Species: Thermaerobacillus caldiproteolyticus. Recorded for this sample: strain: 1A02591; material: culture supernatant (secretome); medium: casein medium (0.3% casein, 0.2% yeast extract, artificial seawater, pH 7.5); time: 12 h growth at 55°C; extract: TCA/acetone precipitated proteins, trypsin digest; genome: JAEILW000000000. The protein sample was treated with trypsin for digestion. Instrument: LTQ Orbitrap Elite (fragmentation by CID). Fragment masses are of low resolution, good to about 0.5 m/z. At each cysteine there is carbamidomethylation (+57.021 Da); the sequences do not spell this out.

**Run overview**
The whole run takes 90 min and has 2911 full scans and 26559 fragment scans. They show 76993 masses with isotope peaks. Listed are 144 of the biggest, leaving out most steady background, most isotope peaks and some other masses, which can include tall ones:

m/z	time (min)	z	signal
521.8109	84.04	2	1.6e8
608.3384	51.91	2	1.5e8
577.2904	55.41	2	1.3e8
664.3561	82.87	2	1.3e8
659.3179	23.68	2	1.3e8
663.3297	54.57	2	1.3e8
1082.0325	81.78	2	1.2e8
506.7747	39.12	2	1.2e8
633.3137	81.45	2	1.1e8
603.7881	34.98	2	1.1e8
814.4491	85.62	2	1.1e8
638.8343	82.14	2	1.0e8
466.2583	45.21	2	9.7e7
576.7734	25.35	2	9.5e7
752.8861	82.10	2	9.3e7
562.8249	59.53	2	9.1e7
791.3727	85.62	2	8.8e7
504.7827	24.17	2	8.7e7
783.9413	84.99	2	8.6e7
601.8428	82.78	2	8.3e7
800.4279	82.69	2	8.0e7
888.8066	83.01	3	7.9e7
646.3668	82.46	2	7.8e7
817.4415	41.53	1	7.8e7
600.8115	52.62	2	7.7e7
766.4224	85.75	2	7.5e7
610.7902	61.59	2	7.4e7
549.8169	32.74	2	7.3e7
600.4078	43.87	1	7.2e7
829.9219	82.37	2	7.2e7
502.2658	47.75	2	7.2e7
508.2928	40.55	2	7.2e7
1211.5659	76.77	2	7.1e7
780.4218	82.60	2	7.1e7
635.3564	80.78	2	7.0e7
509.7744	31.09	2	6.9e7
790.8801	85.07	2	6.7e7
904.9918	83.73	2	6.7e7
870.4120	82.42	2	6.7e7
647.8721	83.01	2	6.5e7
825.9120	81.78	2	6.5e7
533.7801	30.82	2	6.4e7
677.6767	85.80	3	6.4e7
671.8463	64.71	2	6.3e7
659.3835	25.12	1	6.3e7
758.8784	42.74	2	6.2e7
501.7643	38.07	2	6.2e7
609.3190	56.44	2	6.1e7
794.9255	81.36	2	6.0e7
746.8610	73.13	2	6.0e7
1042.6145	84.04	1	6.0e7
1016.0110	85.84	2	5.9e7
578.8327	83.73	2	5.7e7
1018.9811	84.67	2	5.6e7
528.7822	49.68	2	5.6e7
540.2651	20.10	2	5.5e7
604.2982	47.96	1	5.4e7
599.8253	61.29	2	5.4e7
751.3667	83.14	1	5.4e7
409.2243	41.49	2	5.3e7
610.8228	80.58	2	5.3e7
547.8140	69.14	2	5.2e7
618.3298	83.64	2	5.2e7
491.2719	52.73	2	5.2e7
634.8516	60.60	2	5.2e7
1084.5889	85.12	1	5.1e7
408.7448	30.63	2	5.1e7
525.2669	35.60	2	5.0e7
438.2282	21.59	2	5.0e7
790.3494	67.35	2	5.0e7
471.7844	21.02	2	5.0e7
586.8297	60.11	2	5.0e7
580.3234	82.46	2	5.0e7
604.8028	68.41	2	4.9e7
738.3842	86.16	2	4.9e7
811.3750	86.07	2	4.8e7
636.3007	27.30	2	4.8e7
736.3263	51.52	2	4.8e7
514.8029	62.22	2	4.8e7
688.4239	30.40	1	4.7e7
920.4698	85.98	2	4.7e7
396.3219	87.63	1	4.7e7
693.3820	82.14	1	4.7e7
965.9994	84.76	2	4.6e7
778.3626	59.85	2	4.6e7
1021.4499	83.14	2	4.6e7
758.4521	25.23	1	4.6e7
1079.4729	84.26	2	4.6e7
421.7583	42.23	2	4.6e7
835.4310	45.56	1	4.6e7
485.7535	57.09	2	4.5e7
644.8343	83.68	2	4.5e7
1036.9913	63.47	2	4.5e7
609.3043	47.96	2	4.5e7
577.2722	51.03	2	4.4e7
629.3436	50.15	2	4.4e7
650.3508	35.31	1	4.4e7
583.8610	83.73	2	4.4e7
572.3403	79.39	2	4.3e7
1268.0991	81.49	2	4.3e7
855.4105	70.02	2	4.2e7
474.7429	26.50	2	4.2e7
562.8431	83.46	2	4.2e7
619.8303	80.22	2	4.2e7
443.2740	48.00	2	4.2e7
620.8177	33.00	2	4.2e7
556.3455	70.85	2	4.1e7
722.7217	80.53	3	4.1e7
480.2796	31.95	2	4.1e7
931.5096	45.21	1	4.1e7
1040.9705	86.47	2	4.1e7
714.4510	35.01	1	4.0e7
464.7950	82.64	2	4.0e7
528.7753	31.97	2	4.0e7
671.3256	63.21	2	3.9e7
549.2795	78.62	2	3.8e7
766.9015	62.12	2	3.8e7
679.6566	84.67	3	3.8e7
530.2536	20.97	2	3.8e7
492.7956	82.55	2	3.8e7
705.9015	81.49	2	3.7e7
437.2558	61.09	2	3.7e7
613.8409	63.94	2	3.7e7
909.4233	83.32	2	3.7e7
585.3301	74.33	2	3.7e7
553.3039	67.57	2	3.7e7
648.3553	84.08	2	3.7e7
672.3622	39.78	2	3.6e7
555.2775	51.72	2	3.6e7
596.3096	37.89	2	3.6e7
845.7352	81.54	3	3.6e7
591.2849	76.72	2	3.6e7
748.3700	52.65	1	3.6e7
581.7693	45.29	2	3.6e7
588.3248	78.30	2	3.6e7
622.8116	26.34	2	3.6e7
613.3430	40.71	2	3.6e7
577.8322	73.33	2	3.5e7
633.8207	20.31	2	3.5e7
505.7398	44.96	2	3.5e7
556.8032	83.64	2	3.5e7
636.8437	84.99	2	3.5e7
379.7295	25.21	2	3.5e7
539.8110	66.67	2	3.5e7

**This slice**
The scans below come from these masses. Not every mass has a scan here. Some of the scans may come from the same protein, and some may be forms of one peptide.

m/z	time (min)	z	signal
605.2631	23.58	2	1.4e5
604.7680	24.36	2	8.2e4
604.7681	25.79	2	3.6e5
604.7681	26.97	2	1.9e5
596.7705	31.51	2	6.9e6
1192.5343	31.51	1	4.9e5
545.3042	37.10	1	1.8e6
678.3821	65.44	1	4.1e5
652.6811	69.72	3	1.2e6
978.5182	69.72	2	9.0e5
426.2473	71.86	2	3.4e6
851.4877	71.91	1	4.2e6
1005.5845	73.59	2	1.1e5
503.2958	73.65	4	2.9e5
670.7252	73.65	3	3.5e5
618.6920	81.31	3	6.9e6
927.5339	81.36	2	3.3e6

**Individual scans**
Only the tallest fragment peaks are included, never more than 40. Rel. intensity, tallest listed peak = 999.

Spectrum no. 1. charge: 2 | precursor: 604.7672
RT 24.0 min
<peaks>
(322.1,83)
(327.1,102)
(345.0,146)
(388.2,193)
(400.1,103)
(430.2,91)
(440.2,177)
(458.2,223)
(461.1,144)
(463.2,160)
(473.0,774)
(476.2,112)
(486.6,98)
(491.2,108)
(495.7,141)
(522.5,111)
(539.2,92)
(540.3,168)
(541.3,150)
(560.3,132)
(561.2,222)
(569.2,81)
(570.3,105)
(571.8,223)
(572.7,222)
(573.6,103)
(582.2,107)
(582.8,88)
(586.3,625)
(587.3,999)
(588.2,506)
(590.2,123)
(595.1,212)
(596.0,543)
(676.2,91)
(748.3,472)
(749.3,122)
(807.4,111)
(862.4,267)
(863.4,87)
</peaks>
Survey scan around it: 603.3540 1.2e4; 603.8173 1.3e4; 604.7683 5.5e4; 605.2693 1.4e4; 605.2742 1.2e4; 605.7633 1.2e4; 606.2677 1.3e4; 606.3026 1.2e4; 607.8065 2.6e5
Fragment matches: 748.3 y6 | 862.4 y7 | 495.7 y8²⁺ | 539.2 y9²⁺ | 461.1 b4 | 596.0 p-H2O²⁺ | 749.3 y6 13C | 863.4 y7 13C
Putative peptide: MSQNPEM[+15.9949]VEK
ID confidence: confident, 99%
From: Peptide deformylase (def, A0A7V9Z562, Thermaerobacillus caldiproteolyticus)

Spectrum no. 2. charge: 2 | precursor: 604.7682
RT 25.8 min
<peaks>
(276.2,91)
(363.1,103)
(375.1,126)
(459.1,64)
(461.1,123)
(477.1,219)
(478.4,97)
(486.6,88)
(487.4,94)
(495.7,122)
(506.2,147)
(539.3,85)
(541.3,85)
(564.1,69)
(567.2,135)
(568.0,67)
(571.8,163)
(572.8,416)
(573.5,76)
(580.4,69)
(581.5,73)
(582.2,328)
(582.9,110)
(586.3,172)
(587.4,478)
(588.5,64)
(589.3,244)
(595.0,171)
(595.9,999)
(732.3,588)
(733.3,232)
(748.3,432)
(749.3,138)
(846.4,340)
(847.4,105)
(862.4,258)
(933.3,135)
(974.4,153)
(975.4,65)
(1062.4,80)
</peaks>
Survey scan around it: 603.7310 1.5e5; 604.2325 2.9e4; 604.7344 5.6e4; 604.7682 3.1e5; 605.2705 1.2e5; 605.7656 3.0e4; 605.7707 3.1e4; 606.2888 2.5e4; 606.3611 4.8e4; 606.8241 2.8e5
Fragment matches: 276.2 y2 | 375.1 y3 | 506.2 y4 | 732.3 y6 | 846.4 y7 | 974.4 y8 | 363.1 b3 | 477.1 b4 | 933.3 b8 | 1062.4 b9 | 459.1 b4-H2O | 595.9 p-H2O²⁺ | 733.3 y6 13C | 847.4 y7 13C | 975.4 y8 13C
Putative peptide: M[+15.9949]SQNPEMVEK
ID confidence: confident, 98%
From: Peptide deformylase (def, A0A7V9Z562, Thermaerobacillus caldiproteolyticus)

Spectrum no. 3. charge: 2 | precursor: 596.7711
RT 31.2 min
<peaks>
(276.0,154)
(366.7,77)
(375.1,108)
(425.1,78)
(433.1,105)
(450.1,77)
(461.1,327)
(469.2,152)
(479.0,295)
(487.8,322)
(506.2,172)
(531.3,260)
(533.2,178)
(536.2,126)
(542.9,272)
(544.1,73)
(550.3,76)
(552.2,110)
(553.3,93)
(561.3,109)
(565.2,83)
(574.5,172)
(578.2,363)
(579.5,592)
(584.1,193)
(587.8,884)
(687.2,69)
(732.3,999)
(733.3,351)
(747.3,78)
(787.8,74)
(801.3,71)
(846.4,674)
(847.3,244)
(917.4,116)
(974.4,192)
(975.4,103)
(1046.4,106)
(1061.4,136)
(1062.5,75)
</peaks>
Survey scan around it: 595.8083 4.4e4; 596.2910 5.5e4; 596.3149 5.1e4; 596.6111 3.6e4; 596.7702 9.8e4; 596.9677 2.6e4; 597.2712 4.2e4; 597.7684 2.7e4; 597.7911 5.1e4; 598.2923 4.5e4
Against scan 1, this peptide measures about 15.99 Da lighter. Shared peaks include that scan's b4. Moved by the same mass, divided by the ion's charge: scan 1's y6 to 732.3, y7 to 846.4, y8²⁺ to 487.8, y9²⁺ to 531.3.
Fragment matches: 276.0 y2 | 375.1 y3 | 506.2 y4 | 732.3 y6 | 366.7 y6²⁺ | 846.4 y7 | 974.4 y8 | 487.8 y8²⁺ | 1061.4 y9 | 531.3 y9²⁺ | 461.1 b4 | 687.2 b6 | 917.4 b8 | 1046.4 b9 | 801.3 b7-NH3 | 433.1 a4 | 587.8 p-H2O²⁺ | 733.3 y6 13C | 847.3 y7 13C | 975.4 y8 13C | 1062.5 y9 13C
Putative peptide: MSQNPEMVEK
ID confidence: confident, 99%
From: Peptide deformylase (def, A0A7V9Z562, Thermaerobacillus caldiproteolyticus)

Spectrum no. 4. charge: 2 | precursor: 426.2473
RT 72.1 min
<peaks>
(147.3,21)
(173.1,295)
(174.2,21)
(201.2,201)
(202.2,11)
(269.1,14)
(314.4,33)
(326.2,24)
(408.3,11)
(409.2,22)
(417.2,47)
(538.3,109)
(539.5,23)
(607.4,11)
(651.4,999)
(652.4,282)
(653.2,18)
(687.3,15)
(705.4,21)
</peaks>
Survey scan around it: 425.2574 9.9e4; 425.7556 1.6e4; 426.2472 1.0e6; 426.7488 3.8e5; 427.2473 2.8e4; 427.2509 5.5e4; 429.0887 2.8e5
Fragment matches: 147.3 y1 | 409.2 y3 | 538.3 y4 | 651.4 y5 | 326.2 y5²⁺ | 201.2 b2 | 314.4 b3 | 705.4 b6 | 687.3 b6-H2O | 173.1 a2 | 417.2 p-H2O²⁺ | 539.5 y4 13C | 652.4 y5 13C
Putative peptide: SLLEYVK
ID confidence: confident, 98%
From: Peptide deformylase (def, A0A7V9Z562, Thermaerobacillus caldiproteolyticus)

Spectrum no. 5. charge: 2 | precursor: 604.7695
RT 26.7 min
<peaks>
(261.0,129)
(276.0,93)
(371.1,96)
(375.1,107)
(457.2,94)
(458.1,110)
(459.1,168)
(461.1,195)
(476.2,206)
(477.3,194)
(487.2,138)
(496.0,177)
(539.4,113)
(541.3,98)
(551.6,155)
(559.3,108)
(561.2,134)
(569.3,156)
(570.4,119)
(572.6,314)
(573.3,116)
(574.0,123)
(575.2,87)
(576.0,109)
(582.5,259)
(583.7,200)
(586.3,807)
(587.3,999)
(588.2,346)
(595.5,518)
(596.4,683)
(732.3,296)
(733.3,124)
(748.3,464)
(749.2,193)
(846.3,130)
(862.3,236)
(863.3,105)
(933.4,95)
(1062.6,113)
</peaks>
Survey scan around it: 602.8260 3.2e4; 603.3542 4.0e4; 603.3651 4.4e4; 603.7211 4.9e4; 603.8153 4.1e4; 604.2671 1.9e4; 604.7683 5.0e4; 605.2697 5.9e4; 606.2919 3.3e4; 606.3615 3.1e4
The same precursor as scan 2. A modification may sit on another residue here, which would move the fragments between the two sites. The peaks in common include that scan's b8, b9, y2 and y3.
Fragment matches: 276.0 y2 | 375.1 y3 | 748.3 y6 | 862.3 y7 | 496.0 y8²⁺ | 539.4 y9²⁺ | 461.1 b4 | 933.4 b8 | 1062.6 b9 | 595.5 p-H2O²⁺ | 749.2 y6 13C | 863.3 y7 13C
Putative peptide: MSQNPEM[+15.9949]VEK
ID confidence: fairly confident, 95%
From: Peptide deformylase (def, A0A7V9Z562, Thermaerobacillus caldiproteolyticus)

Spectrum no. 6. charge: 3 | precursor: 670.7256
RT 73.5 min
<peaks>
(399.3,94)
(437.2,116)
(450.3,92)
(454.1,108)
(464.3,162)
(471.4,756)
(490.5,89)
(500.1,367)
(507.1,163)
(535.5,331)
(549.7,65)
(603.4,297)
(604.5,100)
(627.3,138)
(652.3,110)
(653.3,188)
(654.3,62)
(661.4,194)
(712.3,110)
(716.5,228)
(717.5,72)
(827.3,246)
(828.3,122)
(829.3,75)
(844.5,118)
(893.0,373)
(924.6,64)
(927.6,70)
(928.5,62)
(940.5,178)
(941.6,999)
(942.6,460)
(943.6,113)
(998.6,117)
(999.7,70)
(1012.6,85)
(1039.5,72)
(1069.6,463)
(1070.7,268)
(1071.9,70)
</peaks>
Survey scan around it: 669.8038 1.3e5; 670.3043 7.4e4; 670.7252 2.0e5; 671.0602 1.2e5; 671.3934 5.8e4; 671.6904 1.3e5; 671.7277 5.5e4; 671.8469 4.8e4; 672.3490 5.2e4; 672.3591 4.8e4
Fragment matches: 603.4 y5 | 716.5 y6 | 844.5 y7 | 941.6 y8 | 471.4 y8²⁺ | 1012.6 y9 | 507.1 y9²⁺ | 712.3 y14²⁺ | 927.6 b9 | 464.3 b9²⁺ | 998.6 b10 | 500.1 b10²⁺ | 1069.6 b11 | 535.5 b11²⁺ | 627.3 b6-NH3 or y12²⁺ | 604.5 y5 13C | 717.5 y6 13C | 942.6 y8 13C | 999.7 b10 13C | 1070.7 b11 13C
Putative peptide: YGLRPGIGLAAPQINVSKR
ID confidence: confident, 99%
From: Peptide deformylase (def, A0A7V9Z562, Thermaerobacillus caldiproteolyticus)

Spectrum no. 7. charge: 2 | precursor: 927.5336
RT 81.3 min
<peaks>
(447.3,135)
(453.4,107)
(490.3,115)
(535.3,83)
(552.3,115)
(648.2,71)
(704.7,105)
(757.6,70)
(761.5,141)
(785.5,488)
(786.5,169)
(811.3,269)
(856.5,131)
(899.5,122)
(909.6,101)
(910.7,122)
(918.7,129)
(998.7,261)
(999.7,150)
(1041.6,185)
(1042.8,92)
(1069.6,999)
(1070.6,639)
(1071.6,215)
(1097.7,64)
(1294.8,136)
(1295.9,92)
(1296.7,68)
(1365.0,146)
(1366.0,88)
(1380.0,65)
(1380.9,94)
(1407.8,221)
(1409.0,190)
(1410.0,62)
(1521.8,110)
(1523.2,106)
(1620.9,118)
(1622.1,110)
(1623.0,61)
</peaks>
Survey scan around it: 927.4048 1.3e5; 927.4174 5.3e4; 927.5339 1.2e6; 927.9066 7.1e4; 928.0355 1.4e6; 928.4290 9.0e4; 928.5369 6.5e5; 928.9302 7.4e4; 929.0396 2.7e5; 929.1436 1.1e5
Against scan 6, the neutral mass is about 156.10 Da lighter. Recurring here: that scan's b10, b11 and b11²⁺. Shifted by that mass: scan 6's y5 to 447.3 (y4 here), y8 to 785.5 (y7 here), y9 to 856.5 (y8 here).
Fragment matches: 447.3 y4 | 785.5 y7 | 856.5 y8 | 1097.7 y11 | 490.3 b4 | 757.6 b7 | 998.7 b10 | 1069.6 b11 | 535.3 b11²⁺ | 1294.8 b13 | 648.2 b13²⁺ | 1407.8 b14 | 704.7 b14²⁺ | 1521.8 b15 | 1620.9 b16 | 909.6 b9-H2O | 1041.6 a11 | 1380.0 a14 | 918.7 p-H2O²⁺ | 999.7 b10 13C | 1070.6 b11 13C | 1295.9 b13 13C | 1409.0 b14 13C | 1622.1 b16 13C
Putative peptide: YGLRPGIGLAAPQINVSK
ID confidence: fairly confident, 90%
From: Peptide deformylase (def, A0A7V9Z562, Thermaerobacillus caldiproteolyticus)

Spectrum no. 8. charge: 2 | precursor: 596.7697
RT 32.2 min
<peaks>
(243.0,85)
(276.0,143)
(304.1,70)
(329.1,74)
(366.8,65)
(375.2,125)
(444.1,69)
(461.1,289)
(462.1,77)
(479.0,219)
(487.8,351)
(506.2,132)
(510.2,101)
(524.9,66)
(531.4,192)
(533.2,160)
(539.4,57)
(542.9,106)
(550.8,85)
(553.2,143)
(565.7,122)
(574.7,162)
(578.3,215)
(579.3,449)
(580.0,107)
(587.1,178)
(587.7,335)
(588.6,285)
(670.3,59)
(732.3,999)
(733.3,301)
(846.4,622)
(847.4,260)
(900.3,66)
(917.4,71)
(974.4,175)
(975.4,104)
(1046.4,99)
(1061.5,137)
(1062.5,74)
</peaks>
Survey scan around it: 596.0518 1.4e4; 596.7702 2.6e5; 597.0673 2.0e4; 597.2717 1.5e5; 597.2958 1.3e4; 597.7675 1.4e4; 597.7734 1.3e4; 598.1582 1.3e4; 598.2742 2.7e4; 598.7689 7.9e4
The same precursor as scan 3. Recurring here: that scan's y4, y6, y6²⁺, y7, y8, y8²⁺, y9 and y9²⁺.
Fragment matches: 276.0 y2 | 375.2 y3 | 506.2 y4 | 732.3 y6 | 366.8 y6²⁺ | 846.4 y7 | 974.4 y8 | 487.8 y8²⁺ | 1061.5 y9 | 531.4 y9²⁺ | 461.1 b4 | 917.4 b8 | 1046.4 b9 | 329.1 b3-H2O | 444.1 b4-NH3 | 670.3 b6-NH3 | 900.3 b8-NH3 | 587.7 p-H2O²⁺ | 462.1 b4 13C | 733.3 y6 13C | 847.4 y7 13C | 975.4 y8 13C | 1062.5 y9 13C
Putative peptide: MSQNPEMVEK
ID confidence: confident, 99%
From: Peptide deformylase (def, A0A7V9Z562, Thermaerobacillus caldiproteolyticus)

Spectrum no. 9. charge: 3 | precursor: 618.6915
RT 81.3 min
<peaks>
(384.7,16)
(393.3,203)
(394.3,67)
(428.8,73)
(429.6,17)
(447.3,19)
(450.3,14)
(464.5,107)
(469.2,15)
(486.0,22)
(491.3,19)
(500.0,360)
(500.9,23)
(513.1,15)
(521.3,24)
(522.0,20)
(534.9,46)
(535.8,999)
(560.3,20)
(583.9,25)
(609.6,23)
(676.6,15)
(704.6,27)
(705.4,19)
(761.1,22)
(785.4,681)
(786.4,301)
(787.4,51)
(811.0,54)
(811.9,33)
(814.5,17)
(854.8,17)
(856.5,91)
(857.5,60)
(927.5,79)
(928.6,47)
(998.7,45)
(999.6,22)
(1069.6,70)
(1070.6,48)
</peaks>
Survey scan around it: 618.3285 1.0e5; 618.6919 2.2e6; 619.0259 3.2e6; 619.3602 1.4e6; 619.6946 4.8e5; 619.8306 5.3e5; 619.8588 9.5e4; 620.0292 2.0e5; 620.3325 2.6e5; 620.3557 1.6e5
The same neutral mass as scan 7, in a different charge state and at about the same time. The peaks in common include scan 7's b10, b11, b11²⁺, b14²⁺, y7 and y8.
Fragment matches: 785.4 y7 | 393.3 y7²⁺ | 856.5 y8 | 428.8 y8²⁺ | 521.3 y10²⁺ | 761.1 y15²⁺ | 814.5 b8 | 998.7 b10 | 500.0 b10²⁺ | 1069.6 b11 | 535.8 b11²⁺ | 583.9 b12²⁺ | 704.6 b14²⁺ | 811.0 b16²⁺ | 464.5 y9²⁺ or b9²⁺ | 786.4 y7 13C | 857.5 y8 13C | 999.6 b10 13C | 1070.6 b11 13C
Putative peptide: YGLRPGIGLAAPQINVSK
ID confidence: confident, 99%
From: Peptide deformylase (def, A0A7V9Z562, Thermaerobacillus caldiproteolyticus)

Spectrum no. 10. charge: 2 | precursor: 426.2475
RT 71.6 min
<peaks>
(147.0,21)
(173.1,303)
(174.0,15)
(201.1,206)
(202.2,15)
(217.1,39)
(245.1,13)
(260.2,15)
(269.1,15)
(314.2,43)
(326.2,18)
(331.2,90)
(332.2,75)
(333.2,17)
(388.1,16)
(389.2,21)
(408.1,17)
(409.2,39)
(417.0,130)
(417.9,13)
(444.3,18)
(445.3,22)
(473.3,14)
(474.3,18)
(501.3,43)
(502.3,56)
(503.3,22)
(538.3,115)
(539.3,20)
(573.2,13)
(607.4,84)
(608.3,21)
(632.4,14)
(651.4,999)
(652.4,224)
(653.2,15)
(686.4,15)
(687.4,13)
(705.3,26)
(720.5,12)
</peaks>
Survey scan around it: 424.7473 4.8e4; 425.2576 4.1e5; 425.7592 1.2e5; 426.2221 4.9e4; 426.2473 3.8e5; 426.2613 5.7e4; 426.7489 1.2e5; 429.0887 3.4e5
The same precursor as scan 4. Shared peaks include that scan's b2, b3, b6, y1, y3, y4 and y5.
Fragment matches: 147.0 y1 | 409.2 y3 | 538.3 y4 | 651.4 y5 | 201.1 b2 | 314.2 b3 | 705.3 b6 | 173.1 a2 | 417.0 p-H2O²⁺ | 539.3 y4 13C | 652.4 y5 13C
Putative peptide: SLLEYVK
ID confidence: fairly confident, 85%
From: Peptide deformylase (def, A0A7V9Z562, Thermaerobacillus caldiproteolyticus)

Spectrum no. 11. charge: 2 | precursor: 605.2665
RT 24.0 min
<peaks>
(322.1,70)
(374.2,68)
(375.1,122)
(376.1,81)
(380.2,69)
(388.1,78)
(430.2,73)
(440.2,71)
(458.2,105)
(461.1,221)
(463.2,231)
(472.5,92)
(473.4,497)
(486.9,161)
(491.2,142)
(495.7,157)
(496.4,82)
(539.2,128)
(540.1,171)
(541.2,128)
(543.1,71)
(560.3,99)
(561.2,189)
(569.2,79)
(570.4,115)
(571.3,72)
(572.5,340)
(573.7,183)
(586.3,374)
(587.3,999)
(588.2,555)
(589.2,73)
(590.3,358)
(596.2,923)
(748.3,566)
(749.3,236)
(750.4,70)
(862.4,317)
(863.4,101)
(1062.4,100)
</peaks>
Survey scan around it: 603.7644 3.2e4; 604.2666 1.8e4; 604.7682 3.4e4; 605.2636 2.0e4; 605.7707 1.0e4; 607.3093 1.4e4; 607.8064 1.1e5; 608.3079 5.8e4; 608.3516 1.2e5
Fragment matches: 748.3 y6 | 862.4 y7 | 495.7 y8²⁺ | 539.2 y9²⁺ | 461.1 b4 | 1062.4 b9 | 486.9 y8-H2O²⁺ | 540.1 b5-H2O | 375.1 y3 or y6²⁺ | 596.2 p-H2O²⁺ | 749.3 y6 13C | 863.4 y7 13C
Putative peptide: MSQNPEM[+15.9949]VEK isolated at M+1
ID confidence: fairly confident, 90%
From: Peptide deformylase (def, A0A7V9Z562, Thermaerobacillus caldiproteolyticus)

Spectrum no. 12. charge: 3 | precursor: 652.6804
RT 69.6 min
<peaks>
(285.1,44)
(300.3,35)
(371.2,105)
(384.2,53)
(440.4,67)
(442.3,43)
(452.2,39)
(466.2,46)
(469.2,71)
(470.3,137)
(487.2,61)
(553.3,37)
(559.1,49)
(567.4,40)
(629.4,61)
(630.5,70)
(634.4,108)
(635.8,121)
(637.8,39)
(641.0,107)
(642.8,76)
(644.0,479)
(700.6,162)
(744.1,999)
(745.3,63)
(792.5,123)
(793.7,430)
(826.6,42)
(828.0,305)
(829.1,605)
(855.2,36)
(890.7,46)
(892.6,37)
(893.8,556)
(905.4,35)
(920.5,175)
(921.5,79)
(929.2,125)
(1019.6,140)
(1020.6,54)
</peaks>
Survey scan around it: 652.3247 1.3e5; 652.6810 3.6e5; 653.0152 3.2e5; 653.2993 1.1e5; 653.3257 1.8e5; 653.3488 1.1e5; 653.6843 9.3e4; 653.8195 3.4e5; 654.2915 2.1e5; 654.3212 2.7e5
Fragment matches: 644.0 y11²⁺ | 700.6 y12²⁺ | 744.1 y13²⁺ | 793.7 y14²⁺ | 829.1 y15²⁺ | 893.8 y16²⁺ | 929.2 y17²⁺ | 300.3 b3 | 371.2 b4 | 470.3 b5 | 641.0 b13-H2O²⁺ | 442.3 a5 | 920.5 y17-NH3²⁺ or y17-H2O²⁺
Putative peptide: VAEAVSLPASEEDKEILR
ID confidence: fairly confident, 90%
From: Peptide deformylase (def, A0A7V9Z562, Thermaerobacillus caldiproteolyticus)

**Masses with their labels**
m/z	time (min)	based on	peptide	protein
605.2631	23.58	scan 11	MSQNPEM[+15.9949]VEK isolated at M+1	def
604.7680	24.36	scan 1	MSQNPEM[+15.9949]VEK	def
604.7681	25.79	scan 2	M[+15.9949]SQNPEMVEK	def
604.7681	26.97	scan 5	MSQNPEM[+15.9949]VEK	def
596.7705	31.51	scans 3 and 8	MSQNPEMVEK	def
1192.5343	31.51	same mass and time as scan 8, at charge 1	MSQNPEMVEK	def
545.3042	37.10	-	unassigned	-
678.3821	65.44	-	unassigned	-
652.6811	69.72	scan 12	VAEAVSLPASEEDKEILR	def
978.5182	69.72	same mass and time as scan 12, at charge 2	VAEAVSLPASEEDKEILR	def
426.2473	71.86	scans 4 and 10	SLLEYVK	def
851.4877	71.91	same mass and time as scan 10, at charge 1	SLLEYVK	def
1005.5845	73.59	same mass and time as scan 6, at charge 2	YGLRPGIGLAAPQINVSKR	def
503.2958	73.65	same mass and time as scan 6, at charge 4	YGLRPGIGLAAPQINVSKR	def
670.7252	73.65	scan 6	YGLRPGIGLAAPQINVSKR	def
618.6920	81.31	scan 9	YGLRPGIGLAAPQINVSK	def
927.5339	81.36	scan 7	YGLRPGIGLAAPQINVSK	def

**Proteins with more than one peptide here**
- Scans 1, 2, 3, 4, 5, 6, 7, 8, 9, 10, 11 and 12: 5 peptides of Peptide deformylase (def, A0A7V9Z562, Thermaerobacillus caldiproteolyticus). These scans cover residues 18-71 of its 184 residues.